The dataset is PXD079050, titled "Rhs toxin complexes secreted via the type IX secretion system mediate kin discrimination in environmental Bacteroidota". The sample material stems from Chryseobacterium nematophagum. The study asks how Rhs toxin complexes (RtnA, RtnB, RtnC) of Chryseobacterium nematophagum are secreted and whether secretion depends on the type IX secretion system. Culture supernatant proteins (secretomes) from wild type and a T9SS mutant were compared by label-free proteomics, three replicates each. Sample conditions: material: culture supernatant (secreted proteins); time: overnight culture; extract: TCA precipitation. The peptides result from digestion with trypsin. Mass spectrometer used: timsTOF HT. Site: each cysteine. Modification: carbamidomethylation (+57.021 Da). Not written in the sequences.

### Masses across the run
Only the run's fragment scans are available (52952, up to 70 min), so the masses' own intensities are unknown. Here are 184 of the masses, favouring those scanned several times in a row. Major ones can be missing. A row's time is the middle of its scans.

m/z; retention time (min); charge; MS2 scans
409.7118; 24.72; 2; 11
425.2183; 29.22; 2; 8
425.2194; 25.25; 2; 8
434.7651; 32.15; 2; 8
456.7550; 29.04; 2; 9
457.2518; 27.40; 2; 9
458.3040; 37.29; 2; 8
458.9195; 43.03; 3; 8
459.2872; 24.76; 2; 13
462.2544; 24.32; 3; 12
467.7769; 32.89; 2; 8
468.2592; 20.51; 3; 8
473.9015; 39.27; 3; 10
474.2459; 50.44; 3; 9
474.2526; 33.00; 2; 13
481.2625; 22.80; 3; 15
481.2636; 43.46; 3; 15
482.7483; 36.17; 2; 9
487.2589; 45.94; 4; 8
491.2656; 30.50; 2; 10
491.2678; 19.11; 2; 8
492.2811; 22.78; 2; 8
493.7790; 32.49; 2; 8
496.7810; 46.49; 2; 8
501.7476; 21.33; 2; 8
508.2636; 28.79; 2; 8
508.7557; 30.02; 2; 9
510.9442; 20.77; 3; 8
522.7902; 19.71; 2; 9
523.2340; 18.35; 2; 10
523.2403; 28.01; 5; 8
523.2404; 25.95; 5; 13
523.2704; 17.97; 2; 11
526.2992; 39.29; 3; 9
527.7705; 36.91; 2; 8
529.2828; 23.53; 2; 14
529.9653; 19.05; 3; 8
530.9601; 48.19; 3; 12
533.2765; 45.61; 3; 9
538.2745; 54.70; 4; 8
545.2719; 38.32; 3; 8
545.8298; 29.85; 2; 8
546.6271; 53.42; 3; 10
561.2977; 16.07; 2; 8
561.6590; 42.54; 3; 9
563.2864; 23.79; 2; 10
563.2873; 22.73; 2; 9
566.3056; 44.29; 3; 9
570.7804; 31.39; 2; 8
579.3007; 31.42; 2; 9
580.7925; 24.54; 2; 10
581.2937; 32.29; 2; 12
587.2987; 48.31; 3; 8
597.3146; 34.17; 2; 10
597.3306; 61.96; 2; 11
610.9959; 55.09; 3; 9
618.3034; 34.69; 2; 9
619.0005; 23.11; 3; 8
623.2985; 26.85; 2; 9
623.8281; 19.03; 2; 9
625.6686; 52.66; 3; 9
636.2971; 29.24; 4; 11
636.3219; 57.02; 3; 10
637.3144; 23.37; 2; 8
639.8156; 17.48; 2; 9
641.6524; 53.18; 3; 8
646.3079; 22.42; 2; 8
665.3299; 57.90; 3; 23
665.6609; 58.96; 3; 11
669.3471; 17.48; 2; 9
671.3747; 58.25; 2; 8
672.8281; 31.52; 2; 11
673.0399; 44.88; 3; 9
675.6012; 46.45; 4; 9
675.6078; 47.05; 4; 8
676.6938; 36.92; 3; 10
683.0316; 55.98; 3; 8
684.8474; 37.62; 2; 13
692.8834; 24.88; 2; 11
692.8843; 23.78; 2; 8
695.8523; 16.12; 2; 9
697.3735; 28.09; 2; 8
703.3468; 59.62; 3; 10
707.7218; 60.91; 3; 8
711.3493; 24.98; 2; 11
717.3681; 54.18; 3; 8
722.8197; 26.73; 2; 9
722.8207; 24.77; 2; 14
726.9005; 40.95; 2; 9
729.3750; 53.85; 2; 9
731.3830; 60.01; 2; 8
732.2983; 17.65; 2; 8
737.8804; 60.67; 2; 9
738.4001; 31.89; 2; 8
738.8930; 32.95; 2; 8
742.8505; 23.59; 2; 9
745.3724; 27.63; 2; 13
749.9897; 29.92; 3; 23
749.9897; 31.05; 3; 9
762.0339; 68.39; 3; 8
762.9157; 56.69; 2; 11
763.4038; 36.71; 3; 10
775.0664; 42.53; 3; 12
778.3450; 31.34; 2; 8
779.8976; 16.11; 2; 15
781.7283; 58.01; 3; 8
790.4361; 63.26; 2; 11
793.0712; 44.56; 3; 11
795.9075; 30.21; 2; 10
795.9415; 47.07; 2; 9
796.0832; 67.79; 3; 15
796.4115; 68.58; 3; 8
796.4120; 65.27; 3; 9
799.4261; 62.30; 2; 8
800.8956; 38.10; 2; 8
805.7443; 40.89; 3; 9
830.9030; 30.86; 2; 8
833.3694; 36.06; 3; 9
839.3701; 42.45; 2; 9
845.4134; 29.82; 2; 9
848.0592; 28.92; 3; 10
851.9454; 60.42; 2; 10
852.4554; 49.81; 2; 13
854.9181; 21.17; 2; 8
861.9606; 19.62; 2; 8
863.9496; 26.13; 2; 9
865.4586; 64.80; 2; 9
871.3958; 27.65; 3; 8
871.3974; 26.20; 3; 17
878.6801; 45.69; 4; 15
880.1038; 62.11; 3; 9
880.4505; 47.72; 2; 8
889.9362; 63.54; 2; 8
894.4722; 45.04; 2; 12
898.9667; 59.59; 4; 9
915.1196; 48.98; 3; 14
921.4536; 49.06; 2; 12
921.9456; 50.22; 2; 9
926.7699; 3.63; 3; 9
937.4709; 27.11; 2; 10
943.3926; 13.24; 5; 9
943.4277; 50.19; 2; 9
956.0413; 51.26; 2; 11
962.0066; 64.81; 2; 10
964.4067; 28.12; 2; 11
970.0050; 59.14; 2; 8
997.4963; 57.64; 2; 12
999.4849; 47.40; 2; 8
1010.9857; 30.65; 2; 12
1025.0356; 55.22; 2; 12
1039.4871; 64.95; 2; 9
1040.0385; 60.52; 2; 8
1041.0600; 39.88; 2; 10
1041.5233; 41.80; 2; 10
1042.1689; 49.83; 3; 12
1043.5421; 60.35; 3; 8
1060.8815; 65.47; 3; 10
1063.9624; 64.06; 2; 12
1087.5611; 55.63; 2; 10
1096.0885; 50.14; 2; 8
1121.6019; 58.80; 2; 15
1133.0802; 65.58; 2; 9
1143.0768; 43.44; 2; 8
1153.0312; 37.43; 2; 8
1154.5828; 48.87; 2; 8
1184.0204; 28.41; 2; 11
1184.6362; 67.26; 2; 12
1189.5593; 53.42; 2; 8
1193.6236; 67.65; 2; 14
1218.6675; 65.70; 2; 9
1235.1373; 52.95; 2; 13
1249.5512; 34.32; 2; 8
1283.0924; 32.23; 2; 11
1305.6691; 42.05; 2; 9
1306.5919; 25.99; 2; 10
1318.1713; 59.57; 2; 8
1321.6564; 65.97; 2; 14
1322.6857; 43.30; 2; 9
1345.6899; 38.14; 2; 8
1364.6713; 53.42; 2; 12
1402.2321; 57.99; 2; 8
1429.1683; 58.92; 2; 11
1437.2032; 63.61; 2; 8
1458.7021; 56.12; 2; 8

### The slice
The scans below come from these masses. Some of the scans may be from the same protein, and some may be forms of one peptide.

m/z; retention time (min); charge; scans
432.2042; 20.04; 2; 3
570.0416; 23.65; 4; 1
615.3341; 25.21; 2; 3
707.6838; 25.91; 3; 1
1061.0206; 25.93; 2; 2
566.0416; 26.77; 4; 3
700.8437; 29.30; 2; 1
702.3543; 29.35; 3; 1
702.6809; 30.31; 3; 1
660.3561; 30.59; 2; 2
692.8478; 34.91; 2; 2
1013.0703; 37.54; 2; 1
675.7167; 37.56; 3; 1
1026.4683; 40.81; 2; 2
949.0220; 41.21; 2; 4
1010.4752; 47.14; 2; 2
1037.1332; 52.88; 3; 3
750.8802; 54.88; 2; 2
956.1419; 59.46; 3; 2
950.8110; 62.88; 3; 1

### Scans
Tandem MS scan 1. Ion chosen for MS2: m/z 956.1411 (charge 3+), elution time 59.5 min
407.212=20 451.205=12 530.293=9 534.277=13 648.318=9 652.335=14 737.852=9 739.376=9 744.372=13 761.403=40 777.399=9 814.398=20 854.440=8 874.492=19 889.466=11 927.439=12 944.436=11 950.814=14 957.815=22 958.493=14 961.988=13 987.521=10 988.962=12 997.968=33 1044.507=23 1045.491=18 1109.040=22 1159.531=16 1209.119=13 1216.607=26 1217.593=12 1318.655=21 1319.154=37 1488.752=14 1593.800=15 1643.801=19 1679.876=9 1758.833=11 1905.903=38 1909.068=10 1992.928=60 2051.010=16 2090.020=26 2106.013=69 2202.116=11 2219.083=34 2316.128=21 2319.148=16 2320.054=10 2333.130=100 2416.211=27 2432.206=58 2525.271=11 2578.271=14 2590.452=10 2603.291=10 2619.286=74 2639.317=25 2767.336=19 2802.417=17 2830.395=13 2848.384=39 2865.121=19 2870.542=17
Interpreted peaks: b5 at 534.277, b6 at 648.318, y6 at 652.335, b7-NH3 at 744.372, b7 at 761.403, b15++ at 854.440, b8 at 874.492, y8 at 944.436, b17++ at 961.988, y18-H2O++ at 1044.507, y9 at 1045.491, y10 at 1159.531, y21++ at 1216.607, y23++ at 1318.655, y23++ M+1 at 1319.154, y14 at 1643.801, y15 at 1758.833, y16 at 1905.903, y17 at 1992.928, y18 at 2106.013, y19 at 2219.083, y20-NH3 at 2316.128, y20 at 2333.130, y21 at 2432.206, y23-NH3 at 2619.286, y24 at 2767.336
Rank 1: VMGFVNILSFDDKQINTEYSALM[Oxidation]SK
Probability correct: 0.99
Lower-ranked matches: -
Protein: 4-hydroxyphenylpyruvate dioxygenase (hppD, A0A3M7LBI0)

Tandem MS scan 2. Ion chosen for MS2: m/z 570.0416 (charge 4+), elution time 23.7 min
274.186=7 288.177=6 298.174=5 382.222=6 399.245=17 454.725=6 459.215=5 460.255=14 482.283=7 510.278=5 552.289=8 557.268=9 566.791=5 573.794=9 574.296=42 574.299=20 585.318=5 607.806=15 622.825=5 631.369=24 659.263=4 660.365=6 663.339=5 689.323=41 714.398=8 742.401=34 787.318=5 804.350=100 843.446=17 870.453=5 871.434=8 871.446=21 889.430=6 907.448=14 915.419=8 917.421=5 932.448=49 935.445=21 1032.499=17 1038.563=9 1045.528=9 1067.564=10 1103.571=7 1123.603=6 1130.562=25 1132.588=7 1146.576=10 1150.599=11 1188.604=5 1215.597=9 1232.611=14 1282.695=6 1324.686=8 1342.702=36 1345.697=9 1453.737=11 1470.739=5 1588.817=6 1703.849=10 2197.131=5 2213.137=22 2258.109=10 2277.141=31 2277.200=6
Interpreted peaks: y2 at 274.186, internal PVT at 298.174, b4-NH3 at 382.222, b4 at 399.245, b8-H2O++ at 459.215, y4 at 460.255, y5-NH3 at 557.268, y10++ at 573.794, y5 at 574.296, b11-H2O++ at 607.806, y12-NH3++ at 663.339, y6 at 689.323, b7-CH4SO at 742.401, y7-NH3 at 787.318, y7 at 804.350, b8-CH4SO at 871.446, a8 at 907.448, y8-NH3 at 915.419, y8 at 932.448, b8 at 935.445, b9 at 1032.499, y9 at 1045.528, b10-CH4SO at 1067.564, y10 at 1146.576, b11-NH3 at 1215.597, b11 at 1232.611, y12-H2O at 1324.686, y12 at 1342.702, b12 at 1345.697, y13-H2O at 1453.737, b14 at 1588.817, b15 at 1703.849, precursor at 2277.141
Rank 1: RGGKPYM[Oxidation]EPVTLKDDNGEVR
Probability correct: 0.99
Lower-ranked matches: -
Protein: 4-hydroxyphenylpyruvate dioxygenase (hppD, A0A3M7LBI0)

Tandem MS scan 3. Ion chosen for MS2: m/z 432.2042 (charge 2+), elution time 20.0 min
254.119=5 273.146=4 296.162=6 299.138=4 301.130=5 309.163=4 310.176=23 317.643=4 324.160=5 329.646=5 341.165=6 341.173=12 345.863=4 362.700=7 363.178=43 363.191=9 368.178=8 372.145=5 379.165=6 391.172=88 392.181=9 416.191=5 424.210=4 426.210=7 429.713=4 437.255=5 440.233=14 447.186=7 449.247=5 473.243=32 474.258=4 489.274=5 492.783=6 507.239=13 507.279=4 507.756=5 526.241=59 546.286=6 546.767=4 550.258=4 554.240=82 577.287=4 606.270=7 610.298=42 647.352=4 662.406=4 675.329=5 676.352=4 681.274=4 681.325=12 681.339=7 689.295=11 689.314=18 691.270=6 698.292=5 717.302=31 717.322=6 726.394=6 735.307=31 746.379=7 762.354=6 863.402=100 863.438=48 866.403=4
Interpreted peaks: y2 at 310.176, y5++ at 341.173, a4 at 363.178, y6-NH3++ at 368.178, b4 at 391.172, y3 at 473.243, a5 at 526.241, b5 at 554.240, y4 at 610.298, y5 at 681.339, b6 at 717.302
Rank 1: [Gln->pyro-Glu]-QAAHYYK
Probability correct: 0.95
Lower-ranked matches: -
Protein: 4-hydroxyphenylpyruvate dioxygenase (hppD, A0A3M7LBI0)

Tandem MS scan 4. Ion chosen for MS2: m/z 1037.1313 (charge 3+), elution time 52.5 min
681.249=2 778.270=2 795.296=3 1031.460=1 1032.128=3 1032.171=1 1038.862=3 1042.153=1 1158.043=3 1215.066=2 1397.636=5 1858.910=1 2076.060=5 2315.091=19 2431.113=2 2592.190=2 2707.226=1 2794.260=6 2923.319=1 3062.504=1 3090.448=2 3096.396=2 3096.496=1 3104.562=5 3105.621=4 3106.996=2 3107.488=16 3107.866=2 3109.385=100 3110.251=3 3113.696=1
Interpreted peaks: b5 at 681.249, b6-NH3 at 778.270, b6 at 795.296, precursor-NH3+++ at 1031.460, y20++ at 1158.043, y21++ at 1215.066, y24++ at 1397.636, y16 at 1858.910, y20 at 2315.091, y22 at 2592.190, y23 at 2707.226, y24 at 2794.260, y25 at 2923.319, precursor at 3109.385
Rank 1: WESDYNPEETGLLYVDHCVGNVGWNR
Probability correct: 0.90
Lower-ranked matches: -
Protein: 4-hydroxyphenylpyruvate dioxygenase (hppD, A0A3M7LBI0)

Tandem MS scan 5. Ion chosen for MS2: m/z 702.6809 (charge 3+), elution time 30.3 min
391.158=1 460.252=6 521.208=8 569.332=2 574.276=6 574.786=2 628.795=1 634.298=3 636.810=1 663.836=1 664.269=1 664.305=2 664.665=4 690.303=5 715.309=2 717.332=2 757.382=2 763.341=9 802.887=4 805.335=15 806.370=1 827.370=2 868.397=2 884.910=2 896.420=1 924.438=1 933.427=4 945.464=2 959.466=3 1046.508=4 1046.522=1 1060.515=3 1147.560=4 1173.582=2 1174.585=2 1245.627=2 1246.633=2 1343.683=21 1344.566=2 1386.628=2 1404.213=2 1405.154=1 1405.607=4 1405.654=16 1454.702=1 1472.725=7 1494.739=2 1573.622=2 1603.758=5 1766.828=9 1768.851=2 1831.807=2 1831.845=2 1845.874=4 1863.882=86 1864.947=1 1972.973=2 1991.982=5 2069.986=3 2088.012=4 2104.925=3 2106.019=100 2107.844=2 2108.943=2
Interpreted peaks: y4 at 460.252, internal PYME at 521.208, y10++ at 574.276, b6 at 634.298, y12-NH3++ at 663.836, y17+++ at 664.665, y6 at 690.303, internal PYMEPV at 717.332, b14-H2O++ at 757.382, b7 at 763.341, y7 at 805.335, y8 at 933.427, b9 at 959.466, y9 at 1046.508, b10 at 1060.515, y10 at 1147.560, b11 at 1173.582, b11 M+1 at 1174.585, y11 at 1246.633, y12 at 1343.683, y13-H2O at 1454.702, y13 at 1472.725, y14 at 1603.758, y15 at 1766.828, y16-H2O at 1845.874, y16 at 1863.882, y17 at 1991.982, precursor at 2106.019
Rank 1: GGKPYMEPVTLKDDN[Deamidated]GEVR
Probability correct: 0.98
Lower-ranked matches: -
Protein: 4-hydroxyphenylpyruvate dioxygenase (hppD, A0A3M7LBI0)

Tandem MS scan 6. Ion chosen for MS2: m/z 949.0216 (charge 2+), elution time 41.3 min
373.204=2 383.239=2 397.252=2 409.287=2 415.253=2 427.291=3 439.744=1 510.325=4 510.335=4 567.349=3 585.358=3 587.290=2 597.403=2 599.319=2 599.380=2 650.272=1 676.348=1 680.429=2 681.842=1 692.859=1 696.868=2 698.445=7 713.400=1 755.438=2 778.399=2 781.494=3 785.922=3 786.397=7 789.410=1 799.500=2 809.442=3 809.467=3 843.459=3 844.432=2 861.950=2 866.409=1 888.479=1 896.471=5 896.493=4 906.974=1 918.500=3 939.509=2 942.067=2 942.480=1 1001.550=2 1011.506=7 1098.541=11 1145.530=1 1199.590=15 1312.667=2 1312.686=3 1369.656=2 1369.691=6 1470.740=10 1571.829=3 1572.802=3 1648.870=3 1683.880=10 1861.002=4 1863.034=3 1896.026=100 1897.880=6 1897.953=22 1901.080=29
Interpreted peaks: y3 at 383.239, internal VLTT at 415.253, b4 at 427.291, b5-H2O at 510.325, b6-H2O at 567.349, b6 at 585.358, y5 at 599.319, y13-H2O++ at 676.348, b7-H2O at 680.429, b7 at 698.445, y15++ at 786.397, b8 at 799.500, y7 at 809.442, y8 at 896.493, b10 at 1001.550, y9 at 1011.506, y10 at 1098.541, y11 at 1199.590, y12 at 1312.667, y13 at 1369.691, y14 at 1470.740
Rank 1: LVLTTGLTSDSPISEHVK
Probability correct: 0.99
Lower-ranked matches: -
Protein: 4-hydroxyphenylpyruvate dioxygenase (hppD, A0A3M7LBI0)

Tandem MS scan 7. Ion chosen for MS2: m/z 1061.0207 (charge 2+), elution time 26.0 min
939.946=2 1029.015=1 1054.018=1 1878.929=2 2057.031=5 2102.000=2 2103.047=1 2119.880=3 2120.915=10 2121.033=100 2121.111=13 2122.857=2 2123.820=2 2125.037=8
Interpreted peaks: y16++ at 939.946, precursor-CH4SO++ at 1029.015, precursor at 2121.033
Rank 1: GGKPYM[Oxidation]EPVTLKDDNGEVR
Probability correct: 0.60
Lower-ranked matches: -
Protein: 4-hydroxyphenylpyruvate dioxygenase (hppD, A0A3M7LBI0), if the peptide is right

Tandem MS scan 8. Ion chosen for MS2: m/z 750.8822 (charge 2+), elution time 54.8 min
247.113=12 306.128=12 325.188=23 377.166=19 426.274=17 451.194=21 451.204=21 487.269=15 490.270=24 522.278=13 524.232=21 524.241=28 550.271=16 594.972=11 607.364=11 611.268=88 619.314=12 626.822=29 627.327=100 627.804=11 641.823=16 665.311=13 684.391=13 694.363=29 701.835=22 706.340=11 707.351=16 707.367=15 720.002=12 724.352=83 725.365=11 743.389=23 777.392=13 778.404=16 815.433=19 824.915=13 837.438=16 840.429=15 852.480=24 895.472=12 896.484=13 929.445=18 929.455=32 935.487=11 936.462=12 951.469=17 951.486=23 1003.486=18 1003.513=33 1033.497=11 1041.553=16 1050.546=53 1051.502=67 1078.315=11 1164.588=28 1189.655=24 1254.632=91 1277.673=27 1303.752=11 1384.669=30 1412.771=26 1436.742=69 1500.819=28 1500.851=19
Interpreted peaks: b2 at 247.113, y3 at 377.166, b4 at 451.204, a5 at 522.278, y4 at 524.232, b5 at 550.271, y5 at 611.268, y11-NH3++ at 619.314, y6-H2O at 706.340, y6 at 724.352, b7 at 777.392, y7 at 837.438, y8 at 951.486, y9 at 1050.546, y11 at 1254.632, y12-NH3 at 1384.669
Rank 1: VM[Oxidation]GFVNILSFDDK
Probability correct: 0.99
Lower-ranked matches: -
Protein: 4-hydroxyphenylpyruvate dioxygenase (hppD, A0A3M7LBI0)

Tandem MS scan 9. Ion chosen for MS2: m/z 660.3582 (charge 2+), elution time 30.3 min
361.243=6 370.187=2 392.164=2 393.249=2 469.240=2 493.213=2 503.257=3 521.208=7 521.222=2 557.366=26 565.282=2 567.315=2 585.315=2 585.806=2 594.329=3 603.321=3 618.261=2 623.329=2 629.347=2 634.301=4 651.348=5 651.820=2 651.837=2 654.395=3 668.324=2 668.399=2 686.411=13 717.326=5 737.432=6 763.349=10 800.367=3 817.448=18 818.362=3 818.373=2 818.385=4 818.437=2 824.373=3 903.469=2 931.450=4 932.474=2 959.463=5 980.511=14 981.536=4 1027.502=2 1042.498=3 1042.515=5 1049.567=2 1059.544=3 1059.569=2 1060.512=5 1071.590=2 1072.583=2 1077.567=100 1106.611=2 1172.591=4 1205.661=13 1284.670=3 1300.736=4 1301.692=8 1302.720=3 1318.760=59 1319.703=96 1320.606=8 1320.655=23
Against scan 5, this peptide measures about 786.32 Da lighter. Shared peaks include that scan's b6, b7, b9 and b10. Moved by the same mass: that scan's y10 to 361.243 (y3 here), y12 to 557.366 (y5 here), y13 to 686.411 (y6 here), y14 to 817.448 (y7 here), y15 to 980.511 (y8 here).
Interpreted peaks: y3 at 361.243, internal PYM at 392.164, b5 at 503.257, internal PYME at 521.208, y5 at 557.366, y10-H2O++ at 594.329, internal PYMEP at 618.261, y11-NH3++ at 623.329, b6 at 634.301, precursor-H2O++ at 651.348, precursor-NH3++ at 651.837, y6-H2O at 668.399, y6 at 686.411, internal PYMEPV at 717.326, b7 at 763.349, y7 at 817.448, b9 at 959.463, y8 at 980.511, b10-H2O at 1042.498, y9-H2O at 1059.544, b10 at 1060.512, y9 at 1077.567, y10 at 1205.661, precursor at 1319.703
Rank 1: GGKPYMEPVTLK
Probability correct: 0.99
Lower-ranked matches: -
Protein: 4-hydroxyphenylpyruvate dioxygenase (hppD, A0A3M7LBI0)

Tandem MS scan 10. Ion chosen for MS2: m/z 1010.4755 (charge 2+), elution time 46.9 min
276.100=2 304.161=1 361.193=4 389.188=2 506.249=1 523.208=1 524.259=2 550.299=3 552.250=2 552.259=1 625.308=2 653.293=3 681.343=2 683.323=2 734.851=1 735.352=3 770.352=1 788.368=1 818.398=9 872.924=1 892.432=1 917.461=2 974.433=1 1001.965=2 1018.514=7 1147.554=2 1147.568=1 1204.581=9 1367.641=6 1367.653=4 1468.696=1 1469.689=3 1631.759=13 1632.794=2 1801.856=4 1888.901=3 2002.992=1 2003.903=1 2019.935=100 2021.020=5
Interpreted peaks: b3 at 276.100, y2 at 304.161, a4 at 361.193, b4 at 389.188, y4 at 550.299, b5 at 552.250, b6 at 653.293, y5 at 681.343, y12++ at 734.851, y6 at 818.398, y14++ at 872.924, y15-H2O++ at 892.432, y7 at 917.461, precursor-NH3++ at 1001.965, y8 at 1018.514, y9 at 1147.554, y10 at 1204.581, y11 at 1367.641, y12 at 1468.696, y13 at 1631.759, y15 at 1801.856, y16 at 1888.901, precursor at 2019.935
Rank 1: MSGIYTYGETVHMFVER
Probability correct: 0.99
Lower-ranked matches: -
Protein: 4-hydroxyphenylpyruvate dioxygenase (hppD, A0A3M7LBI0)

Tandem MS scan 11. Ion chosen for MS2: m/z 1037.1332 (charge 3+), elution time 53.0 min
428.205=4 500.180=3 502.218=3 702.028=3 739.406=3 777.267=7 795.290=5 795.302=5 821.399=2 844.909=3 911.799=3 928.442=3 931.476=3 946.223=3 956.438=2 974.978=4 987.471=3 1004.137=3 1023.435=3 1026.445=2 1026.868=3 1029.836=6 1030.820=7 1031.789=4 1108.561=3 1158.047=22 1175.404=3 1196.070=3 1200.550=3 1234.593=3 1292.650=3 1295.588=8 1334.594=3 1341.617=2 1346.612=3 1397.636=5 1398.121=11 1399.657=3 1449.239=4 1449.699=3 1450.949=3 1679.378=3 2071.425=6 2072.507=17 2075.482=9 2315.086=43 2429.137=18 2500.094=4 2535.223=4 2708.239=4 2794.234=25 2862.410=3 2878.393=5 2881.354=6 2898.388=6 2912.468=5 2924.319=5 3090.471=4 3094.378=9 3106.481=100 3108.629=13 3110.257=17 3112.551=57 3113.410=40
The same precursor as scan 4 and at about the same time. Recurring here: scan 4's b6, y20, y20++, y24 and y24++.
Interpreted peaks: b4-H2O at 500.180, b6 at 795.290, y14++ at 844.909, y20++ at 1158.047, y11-H2O at 1295.588, y24++ at 1397.636, y20 at 2315.086, y21 at 2429.137, y24 at 2794.234
Rank 1: WESDYNPEETGLLYVDHCVGNVGWNR
Probability correct: 0.60
Lower-ranked matches: -
Protein: 4-hydroxyphenylpyruvate dioxygenase (hppD, A0A3M7LBI0), if the peptide is right

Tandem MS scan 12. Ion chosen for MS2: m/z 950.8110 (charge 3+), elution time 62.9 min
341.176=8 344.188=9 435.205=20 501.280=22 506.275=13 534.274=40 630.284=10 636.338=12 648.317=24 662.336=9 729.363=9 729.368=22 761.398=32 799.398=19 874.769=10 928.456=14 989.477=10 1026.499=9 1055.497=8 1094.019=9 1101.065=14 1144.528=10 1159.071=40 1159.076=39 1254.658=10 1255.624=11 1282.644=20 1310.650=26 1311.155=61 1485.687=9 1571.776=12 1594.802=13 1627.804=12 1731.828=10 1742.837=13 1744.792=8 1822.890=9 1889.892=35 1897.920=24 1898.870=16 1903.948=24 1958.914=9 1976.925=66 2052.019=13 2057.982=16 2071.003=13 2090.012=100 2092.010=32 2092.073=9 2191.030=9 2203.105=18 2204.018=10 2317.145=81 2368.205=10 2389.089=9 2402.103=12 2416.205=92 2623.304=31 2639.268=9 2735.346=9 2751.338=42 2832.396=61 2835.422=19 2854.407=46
Against scan 1, this peptide measures about 15.99 Da lighter. The peaks in common include scan 1's b5, b6 and b7. Shifted by that mass: that scan's y6 to 636.338, y14 to 1627.804, y15 to 1742.837, y16 to 1889.892, y17 to 1976.925.
Interpreted peaks: b4 at 435.205, b5 at 534.274, y6 at 636.338, b6 at 648.317, b7 at 761.398, y7 at 799.398, b18++ at 1026.499, y20++ at 1159.071, y23++ at 1310.650, y23++ M+1 at 1311.155, b14 at 1594.802, y14 at 1627.804, y15 at 1742.837, y16 at 1889.892, y17-H2O at 1958.914, y17 at 1976.925, b18 at 2052.019, y18 at 2090.012, y19 at 2203.105, y20 at 2317.145, y21 at 2416.205, y24 at 2751.338
Rank 1: VMGFVNILSFDDKQINTEYSALMSK
Probability correct: 0.99
Lower-ranked matches: -
Protein: 4-hydroxyphenylpyruvate dioxygenase (hppD, A0A3M7LBI0)

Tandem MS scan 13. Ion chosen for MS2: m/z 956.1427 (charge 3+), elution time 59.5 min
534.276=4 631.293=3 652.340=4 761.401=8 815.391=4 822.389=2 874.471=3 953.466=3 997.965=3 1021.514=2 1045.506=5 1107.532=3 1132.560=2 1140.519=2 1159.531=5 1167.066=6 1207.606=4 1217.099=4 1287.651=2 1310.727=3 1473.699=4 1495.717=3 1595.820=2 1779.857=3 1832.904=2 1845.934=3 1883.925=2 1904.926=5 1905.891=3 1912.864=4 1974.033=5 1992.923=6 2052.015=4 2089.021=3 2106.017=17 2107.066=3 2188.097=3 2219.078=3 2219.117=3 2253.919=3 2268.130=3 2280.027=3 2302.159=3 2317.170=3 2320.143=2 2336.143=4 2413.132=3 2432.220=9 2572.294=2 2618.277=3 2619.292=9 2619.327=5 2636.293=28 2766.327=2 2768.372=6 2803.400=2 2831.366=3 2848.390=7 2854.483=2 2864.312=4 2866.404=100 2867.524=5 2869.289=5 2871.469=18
The same precursor as scan 1 and at about the same time. Recurring here: that scan's y6, y9, y10, y16, y17, y18, y19 and y21.
Interpreted peaks: b5 at 534.276, b6-NH3 at 631.293, y6 at 652.340, b7 at 761.401, y7 at 815.391, y14++ at 822.389, b8 at 874.471, y16++ at 953.466, y9 at 1045.506, y10 at 1159.531, y20++ at 1167.066, y21-H2O++ at 1207.606, b17-H2O at 1904.926, y16 at 1905.891, y17 at 1992.923, b18 at 2052.015, y18-NH3 at 2089.021, y18 at 2106.017, y19 at 2219.078, y21 at 2432.220, y23-CH4SO at 2572.294, y23-H2O at 2618.277, y23-NH3 at 2619.292, y23 at 2636.293, precursor at 2866.404
Rank 1: VMGFVNILSFDDKQINTEYSALM[Oxidation]SK
Probability correct: 0.99
Lower-ranked matches: -
Protein: 4-hydroxyphenylpyruvate dioxygenase (hppD, A0A3M7LBI0)

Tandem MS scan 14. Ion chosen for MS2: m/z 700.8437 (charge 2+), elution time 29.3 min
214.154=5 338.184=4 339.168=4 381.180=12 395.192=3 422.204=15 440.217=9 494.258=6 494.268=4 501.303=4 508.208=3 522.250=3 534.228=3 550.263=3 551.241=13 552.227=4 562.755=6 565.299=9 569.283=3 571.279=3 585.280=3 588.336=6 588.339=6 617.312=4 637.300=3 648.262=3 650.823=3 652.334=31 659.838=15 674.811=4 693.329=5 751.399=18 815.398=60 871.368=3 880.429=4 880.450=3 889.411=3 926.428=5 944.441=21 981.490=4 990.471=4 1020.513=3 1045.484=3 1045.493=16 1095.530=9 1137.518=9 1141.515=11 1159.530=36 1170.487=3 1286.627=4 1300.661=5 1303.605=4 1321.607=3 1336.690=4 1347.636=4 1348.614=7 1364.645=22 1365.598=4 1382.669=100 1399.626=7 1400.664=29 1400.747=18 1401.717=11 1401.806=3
Relative to scan 1, the neutral mass is about 1465.73 Da lighter. The peaks in common include scan 1's y6, y8, y9 and y10.
Interpreted peaks: a2 at 214.154, b3-H2O at 338.184, b3-NH3 at 339.168, y3 at 381.180, b4-NH3 at 440.217, y4 at 494.268, y5-CH4SO at 501.303, internal NTEY at 508.208, y5 at 565.299, y6-CH4SO at 588.336, y6 at 652.334, y7-CH4SO at 751.399, y7 at 815.398, b8-H2O at 889.411, y8-H2O at 926.428, y8 at 944.441, y9-CH4SO at 981.490, y9 at 1045.484, y10-CH4SO at 1095.530, y10-H2O at 1141.515, y10 at 1159.530, precursor at 1400.664
Rank 1: QINTEYSALM[Oxidation]SK
Probability correct: 0.99
Lower-ranked matches: -
Protein: 4-hydroxyphenylpyruvate dioxygenase (hppD, A0A3M7LBI0)

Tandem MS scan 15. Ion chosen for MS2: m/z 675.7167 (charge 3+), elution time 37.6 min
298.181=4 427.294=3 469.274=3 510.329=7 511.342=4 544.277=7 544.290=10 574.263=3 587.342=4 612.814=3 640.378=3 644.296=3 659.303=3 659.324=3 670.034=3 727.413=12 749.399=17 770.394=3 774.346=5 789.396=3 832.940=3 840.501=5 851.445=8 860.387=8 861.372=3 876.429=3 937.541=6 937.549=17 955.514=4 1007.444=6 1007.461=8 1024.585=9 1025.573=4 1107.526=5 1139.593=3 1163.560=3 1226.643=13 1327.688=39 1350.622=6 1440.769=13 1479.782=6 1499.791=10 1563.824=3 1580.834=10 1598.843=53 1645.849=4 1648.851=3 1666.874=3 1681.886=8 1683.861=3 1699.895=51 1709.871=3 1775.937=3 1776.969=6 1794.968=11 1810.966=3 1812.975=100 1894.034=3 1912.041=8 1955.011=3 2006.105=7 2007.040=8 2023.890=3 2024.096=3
Relative to scan 6, this peptide measures about 128.10 Da heavier. The peaks in common include scan 6's b4. Shifted by that mass: scan 6's y3 to 511.342 (y4 here), y5 to 727.413 (y6 here), y7 to 937.549 (y8 here), y8 to 1024.585 (y9 here), y9 to 1139.593 (y10 here).
Interpreted peaks: b4 at 427.294, y8++ at 469.274, b5-H2O at 510.329, y4 at 511.342, y5 at 640.378, precursor-NH3+++ at 670.034, y6 at 727.413, y14++ at 749.399, y7 at 840.501, y8 at 937.549, y9 at 1024.585, y10 at 1139.593, y11 at 1226.643, y12 at 1327.688, y13 at 1440.769, y14-H2O at 1479.782, y15-H2O at 1580.834, y15 at 1598.843, y16-H2O at 1681.886, y16 at 1699.895, y17-H2O at 1794.968, y17 at 1812.975, y18-H2O at 1894.034, y18 at 1912.041
Rank 1: LVLTTGLTSDSPISEHVKK
Probability correct: 0.99
Lower-ranked matches: -
Protein: 4-hydroxyphenylpyruvate dioxygenase (hppD, A0A3M7LBI0)

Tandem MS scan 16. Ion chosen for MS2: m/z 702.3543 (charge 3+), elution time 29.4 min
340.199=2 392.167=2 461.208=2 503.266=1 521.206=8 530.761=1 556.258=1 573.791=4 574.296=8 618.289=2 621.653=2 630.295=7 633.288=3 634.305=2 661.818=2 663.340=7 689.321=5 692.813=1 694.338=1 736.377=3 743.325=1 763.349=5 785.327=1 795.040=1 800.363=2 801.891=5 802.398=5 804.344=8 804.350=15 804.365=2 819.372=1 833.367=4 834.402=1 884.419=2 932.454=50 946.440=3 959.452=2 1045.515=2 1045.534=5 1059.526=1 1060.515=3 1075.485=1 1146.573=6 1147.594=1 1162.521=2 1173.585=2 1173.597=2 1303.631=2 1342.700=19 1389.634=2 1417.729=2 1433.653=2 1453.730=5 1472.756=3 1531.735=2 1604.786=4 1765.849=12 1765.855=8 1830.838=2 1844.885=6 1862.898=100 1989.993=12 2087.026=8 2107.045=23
Against scan 5, the neutral mass is about 0.98 Da lighter. Shared peaks include scan 5's b6, b7, b10 and b11. Shifted by that mass: scan 5's y6 to 689.321, y7 to 804.350, y8 to 932.454, y9 to 1045.534, y10 to 1146.573.
Interpreted peaks: b4 at 340.199, internal PYM at 392.167, b5 at 503.266, internal PYME at 521.206, b10++ at 530.761, y10++ at 573.791, y5 at 574.296, b6 at 634.305, y12-NH3++ at 663.340, y6 at 689.321, y13++ at 736.377, b7 at 763.349, y14++ at 801.891, y14++ M+1 at 802.398, y7 at 804.350, y8 at 932.454, y9 at 1045.534, b10 at 1060.515, y10 at 1146.573, b11 at 1173.597, y12 at 1342.700, y13-H2O at 1453.730, b14 at 1531.735, y15 at 1765.849, y16-H2O at 1844.885, y16 at 1862.898
Rank 1: GGKPYMEPVTLKDDNGEVR
Probability correct: 0.99
Lower-ranked matches: -
Protein: 4-hydroxyphenylpyruvate dioxygenase (hppD, A0A3M7LBI0)

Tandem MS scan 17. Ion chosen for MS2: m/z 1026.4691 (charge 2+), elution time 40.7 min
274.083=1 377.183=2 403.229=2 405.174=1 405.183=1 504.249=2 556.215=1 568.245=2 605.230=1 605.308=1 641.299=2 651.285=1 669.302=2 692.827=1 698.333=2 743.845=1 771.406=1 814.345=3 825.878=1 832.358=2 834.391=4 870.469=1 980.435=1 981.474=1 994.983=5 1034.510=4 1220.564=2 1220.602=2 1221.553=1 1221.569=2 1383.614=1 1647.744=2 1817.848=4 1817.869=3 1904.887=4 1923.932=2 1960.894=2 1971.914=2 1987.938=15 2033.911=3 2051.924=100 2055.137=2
Interpreted peaks: b3-H2O at 274.083, a4 at 377.183, y3 at 403.229, b4 at 405.183, b5-CH4SO at 504.249, b5 at 568.245, a6 at 641.299, b6-H2O at 651.285, b6 at 669.302, b7-H2O at 814.345, b7 at 832.358, y6 at 834.391, y8 at 1034.510, y10 at 1220.564, y10 M+1 at 1221.569, y11 at 1383.614, y13 at 1647.744, y15 at 1817.848, y16 at 1904.887, precursor at 2051.924
Rank 1: M[Oxidation]SGIYTYGETVHM[Oxidation]FVER
Probability correct: 0.99
Lower-ranked matches: -
Protein: 4-hydroxyphenylpyruvate dioxygenase (hppD, A0A3M7LBI0)

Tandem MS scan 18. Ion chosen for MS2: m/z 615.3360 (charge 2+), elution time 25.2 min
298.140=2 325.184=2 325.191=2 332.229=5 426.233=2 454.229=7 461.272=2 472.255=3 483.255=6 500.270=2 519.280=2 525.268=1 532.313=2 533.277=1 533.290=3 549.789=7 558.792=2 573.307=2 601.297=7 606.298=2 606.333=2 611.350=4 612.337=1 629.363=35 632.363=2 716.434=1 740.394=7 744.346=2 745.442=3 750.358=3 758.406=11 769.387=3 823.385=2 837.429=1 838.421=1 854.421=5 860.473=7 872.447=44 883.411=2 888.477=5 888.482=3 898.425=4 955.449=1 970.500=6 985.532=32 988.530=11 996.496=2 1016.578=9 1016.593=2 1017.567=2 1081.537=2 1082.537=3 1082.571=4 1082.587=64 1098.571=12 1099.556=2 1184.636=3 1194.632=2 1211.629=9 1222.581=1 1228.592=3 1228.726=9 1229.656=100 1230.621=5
Interpreted peaks: internal EPA at 298.140, y3 at 332.229, internal PINE at 454.229, y4 at 461.272, b4 at 472.255, internal PAEGK at 483.255, y5 at 532.313, b10-H2O++ at 533.277, a5 at 573.307, b5 at 601.297, y6-H2O at 611.350, y6-NH3 at 612.337, y6 at 629.363, y7-H2O at 740.394, y7 at 758.406, b7 at 769.387, y8 at 872.447, b8 at 898.425, b9 at 955.449, y9 at 985.532, y10 at 1082.587, precursor at 1229.656
Rank 1: FPINEPAEGKK
Probability correct: 0.99
Lower-ranked matches: -
Protein: 4-hydroxyphenylpyruvate dioxygenase (hppD, A0A3M7LBI0)

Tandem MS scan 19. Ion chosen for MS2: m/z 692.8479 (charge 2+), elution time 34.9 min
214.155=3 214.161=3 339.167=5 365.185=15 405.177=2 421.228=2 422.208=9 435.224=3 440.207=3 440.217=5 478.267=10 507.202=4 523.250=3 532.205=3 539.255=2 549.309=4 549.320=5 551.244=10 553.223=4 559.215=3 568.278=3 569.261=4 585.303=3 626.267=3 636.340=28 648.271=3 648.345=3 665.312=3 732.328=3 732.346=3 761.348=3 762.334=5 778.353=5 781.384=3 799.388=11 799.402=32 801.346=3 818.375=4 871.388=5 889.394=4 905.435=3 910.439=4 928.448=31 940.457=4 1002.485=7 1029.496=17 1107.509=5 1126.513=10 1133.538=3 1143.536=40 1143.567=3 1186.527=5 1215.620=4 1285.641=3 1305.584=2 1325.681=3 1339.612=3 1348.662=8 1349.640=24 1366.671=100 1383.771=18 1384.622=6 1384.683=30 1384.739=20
Compared with scan 14, this peptide measures about 15.99 Da lighter. Shifted by that mass: that scan's y3 to 365.185, y4 to 478.267, y5 to 549.309, y6 to 636.340, y7 to 799.402.
Interpreted peaks: a2 at 214.155, b3-NH3 at 339.167, y3 at 365.185, internal YSAL at 435.224, b4-NH3 at 440.217, y4 at 478.267, y5 at 549.309, b5-H2O at 568.278, b5-NH3 at 569.261, y6 at 636.340, b6-NH3 at 732.328, y7-H2O at 781.384, y7 at 799.402, b7-H2O at 818.375, y8-H2O at 910.439, y8 at 928.448, b9-H2O at 1002.485, y9 at 1029.496, y10-NH3 at 1126.513, b10-H2O at 1133.538, y10 at 1143.536, precursor at 1384.683
Rank 1: QINTEYSALMSK
Probability correct: 0.99
Lower-ranked matches: -
Protein: 4-hydroxyphenylpyruvate dioxygenase (hppD, A0A3M7LBI0)

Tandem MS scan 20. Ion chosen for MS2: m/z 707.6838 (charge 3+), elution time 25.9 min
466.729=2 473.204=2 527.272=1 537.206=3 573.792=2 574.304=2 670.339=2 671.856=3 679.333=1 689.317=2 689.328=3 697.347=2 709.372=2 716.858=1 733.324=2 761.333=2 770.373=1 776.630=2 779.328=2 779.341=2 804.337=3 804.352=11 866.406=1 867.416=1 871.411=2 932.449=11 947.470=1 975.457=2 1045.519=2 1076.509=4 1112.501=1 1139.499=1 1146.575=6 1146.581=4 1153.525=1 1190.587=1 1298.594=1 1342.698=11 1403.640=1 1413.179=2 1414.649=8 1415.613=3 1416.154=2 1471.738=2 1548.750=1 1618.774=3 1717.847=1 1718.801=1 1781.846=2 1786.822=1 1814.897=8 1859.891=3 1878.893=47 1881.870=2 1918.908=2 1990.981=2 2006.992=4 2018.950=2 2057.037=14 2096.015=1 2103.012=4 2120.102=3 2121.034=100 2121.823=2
Relative to scan 16, the neutral mass is about 15.99 Da heavier. The peaks in common include scan 16's y5, y6, y7, y8, y9, y10, y10++ and y12. Shifted by that mass: that scan's b7 to 779.341, b10 to 1076.509, y15 to 1781.846, y16 to 1878.893.
Interpreted peaks: y8++ at 466.729, internal M[Oxidation]EPV at 473.204, internal PYM[Oxidation]E at 537.206, y10++ at 573.792, y5 at 574.304, y12++ at 671.856, y6 at 689.317, b13++ at 716.858, internal PYM[Oxidation]EPV at 733.324, b7-H2O at 761.333, b7 at 779.341, y7 at 804.352, y8 at 932.449, a9 at 947.470, b9 at 975.457, y9 at 1045.519, b10 at 1076.509, y10 at 1146.575, y12 at 1342.698, y13 at 1471.738, y14 at 1618.774, y15-CH4SO at 1717.847, b16 at 1718.801, y15 at 1781.846, y16-CH4SO at 1814.897, y16 at 1878.893, y17 at 2006.992, precursor at 2121.034
Rank 1: GGKPYM[Oxidation]EPVTLKDDNGEVR
Probability correct: 0.99
Lower-ranked matches: -
Protein: 4-hydroxyphenylpyruvate dioxygenase (hppD, A0A3M7LBI0)

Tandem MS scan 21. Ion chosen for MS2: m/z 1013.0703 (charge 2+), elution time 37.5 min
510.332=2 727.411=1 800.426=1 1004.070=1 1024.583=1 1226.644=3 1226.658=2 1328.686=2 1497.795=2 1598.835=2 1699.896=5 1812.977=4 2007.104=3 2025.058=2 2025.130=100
Same neutral mass as scan 15, at another charge and at about the same time. The peaks in common include scan 15's y6, y9, y11, y15, y16 and y17.
Interpreted peaks: b5-H2O at 510.332, y6 at 727.411, precursor-H2O++ at 1004.070, y9 at 1024.583, y11 at 1226.644, y14 at 1497.795, y15 at 1598.835, y16 at 1699.896, y17 at 1812.977, precursor at 2025.130
Rank 1: LVLTTGLTSDSPISEHVKK
Probability correct: 0.90
Lower-ranked matches: -
Protein: 4-hydroxyphenylpyruvate dioxygenase (hppD, A0A3M7LBI0)

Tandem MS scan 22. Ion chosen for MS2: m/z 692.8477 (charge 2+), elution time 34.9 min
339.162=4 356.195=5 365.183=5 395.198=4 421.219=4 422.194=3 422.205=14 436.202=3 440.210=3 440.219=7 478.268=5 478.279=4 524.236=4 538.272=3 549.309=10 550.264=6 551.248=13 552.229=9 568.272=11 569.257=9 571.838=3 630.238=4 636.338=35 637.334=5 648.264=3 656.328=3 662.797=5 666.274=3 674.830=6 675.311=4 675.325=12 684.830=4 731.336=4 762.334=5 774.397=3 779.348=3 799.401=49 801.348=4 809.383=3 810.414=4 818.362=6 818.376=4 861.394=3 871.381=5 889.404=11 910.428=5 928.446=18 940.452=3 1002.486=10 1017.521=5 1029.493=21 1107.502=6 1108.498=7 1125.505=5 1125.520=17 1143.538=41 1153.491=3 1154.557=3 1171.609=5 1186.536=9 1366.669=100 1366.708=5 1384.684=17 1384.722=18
The same precursor as scan 19 and at about the same time. Shared peaks include scan 19's y3, y4, y5, y6, y7, y8, y9 and y10.
Interpreted peaks: b3-NH3 at 339.162, b3 at 356.195, y3 at 365.183, b4-NH3 at 440.210, y4 at 478.268, y5 at 549.309, b5-H2O at 568.272, b5-NH3 at 569.257, y6 at 636.338, b6-H2O at 731.336, y7 at 799.401, b7-H2O at 818.362, b8-H2O at 889.404, y8-H2O at 910.428, y8 at 928.446, b9-H2O at 1002.486, y9 at 1029.493, y10-H2O at 1125.520, y10 at 1143.538, precursor at 1384.684
Rank 1: QINTEYSALMSK
Probability correct: 0.99
Lower-ranked matches: -
Protein: 4-hydroxyphenylpyruvate dioxygenase (hppD, A0A3M7LBI0)

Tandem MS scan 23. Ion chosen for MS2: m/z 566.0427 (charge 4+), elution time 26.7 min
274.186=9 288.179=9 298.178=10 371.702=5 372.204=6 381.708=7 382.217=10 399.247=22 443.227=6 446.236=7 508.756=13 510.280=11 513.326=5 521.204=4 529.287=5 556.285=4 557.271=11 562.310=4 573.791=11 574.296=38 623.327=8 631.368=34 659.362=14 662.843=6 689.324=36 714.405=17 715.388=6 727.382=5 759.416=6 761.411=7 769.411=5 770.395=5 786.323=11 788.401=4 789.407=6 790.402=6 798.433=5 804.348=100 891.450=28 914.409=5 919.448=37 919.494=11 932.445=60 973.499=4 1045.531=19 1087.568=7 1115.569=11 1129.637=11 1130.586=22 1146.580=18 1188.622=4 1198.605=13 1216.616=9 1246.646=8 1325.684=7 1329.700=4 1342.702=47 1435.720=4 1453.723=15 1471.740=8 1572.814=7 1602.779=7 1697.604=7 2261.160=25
Against scan 2, the neutral mass is about 16.00 Da lighter. The peaks in common include that scan's y5, y6, y7, y8, y9, y10, y10++ and y12. Shifted by that mass: that scan's b8 to 919.448, b11 to 1216.616, b12 to 1329.700, b14 to 1572.814.
Interpreted peaks: y2 at 274.186, internal PVT at 298.178, b4-NH3 at 382.217, b4 at 399.247, y4-NH3 at 443.227, b9++ at 508.756, internal PYME at 521.204, y5-H2O at 556.285, y5-NH3 at 557.271, y10++ at 573.791, y5 at 574.296, y11++ at 623.327, a6 at 631.368, b6 at 659.362, y12-H2O++ at 662.843, y6 at 689.324, b7 at 790.402, y7 at 804.348, a8 at 891.450, b8 at 919.448, y8 at 932.445, y9 at 1045.531, a10 at 1087.568, b10 at 1115.569, y10 at 1146.580, a11 at 1188.622, b11-H2O at 1198.605, b11 at 1216.616, y12-NH3 at 1325.684, b12 at 1329.700, y12 at 1342.702, y13-H2O at 1453.723, y13 at 1471.740, b14 at 1572.814, y14 at 1602.779
Rank 1: RGGKPYMEPVTLKDDNGEVR
Probability correct: 0.99
Lower-ranked matches: -
Protein: 4-hydroxyphenylpyruvate dioxygenase (hppD, A0A3M7LBI0)

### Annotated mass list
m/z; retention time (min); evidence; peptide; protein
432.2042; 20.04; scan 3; [Gln->pyro-Glu]-QAAHYYK; hppD
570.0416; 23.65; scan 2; RGGKPYM[Oxidation]EPVTLKDDNGEVR; hppD
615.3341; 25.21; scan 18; FPINEPAEGKK; hppD
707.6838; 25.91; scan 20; GGKPYM[Oxidation]EPVTLKDDNGEVR; hppD
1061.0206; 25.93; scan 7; GGKPYM[Oxidation]EPVTLKDDNGEVR (uncertain); hppD, if the peptide is right
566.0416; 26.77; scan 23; RGGKPYMEPVTLKDDNGEVR; hppD
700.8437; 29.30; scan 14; QINTEYSALM[Oxidation]SK; hppD
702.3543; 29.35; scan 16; GGKPYMEPVTLKDDNGEVR; hppD
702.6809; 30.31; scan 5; GGKPYMEPVTLKDDN[Deamidated]GEVR; hppD
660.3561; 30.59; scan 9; GGKPYMEPVTLK; hppD
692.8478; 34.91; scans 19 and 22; QINTEYSALMSK; hppD
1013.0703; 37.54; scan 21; LVLTTGLTSDSPISEHVKK; hppD
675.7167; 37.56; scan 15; LVLTTGLTSDSPISEHVKK; hppD
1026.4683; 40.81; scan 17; M[Oxidation]SGIYTYGETVHM[Oxidation]FVER; hppD
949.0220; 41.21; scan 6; LVLTTGLTSDSPISEHVK; hppD
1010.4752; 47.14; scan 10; MSGIYTYGETVHMFVER; hppD
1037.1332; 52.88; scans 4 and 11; WESDYNPEETGLLYVDHCVGNVGWNR; hppD
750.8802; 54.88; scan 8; VM[Oxidation]GFVNILSFDDK; hppD
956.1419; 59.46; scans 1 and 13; VMGFVNILSFDDKQINTEYSALM[Oxidation]SK; hppD
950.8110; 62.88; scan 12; VMGFVNILSFDDKQINTEYSALMSK; hppD

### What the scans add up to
- Scans 1, 2, 3, 4, 5, 6, 8, 9, 10, 12, 13, 14, 15, 16, 17, 18, 19, 20, 21, 22 and 23: 12 peptides of 4-hydroxyphenylpyruvate dioxygenase (hppD, A0A3M7LBI0). These scans cover residues 34-40, 72-90, 115-151, 165-190, 201-225 and 236-246 of its 376 residues. Scans 7 and 11 may belong here too.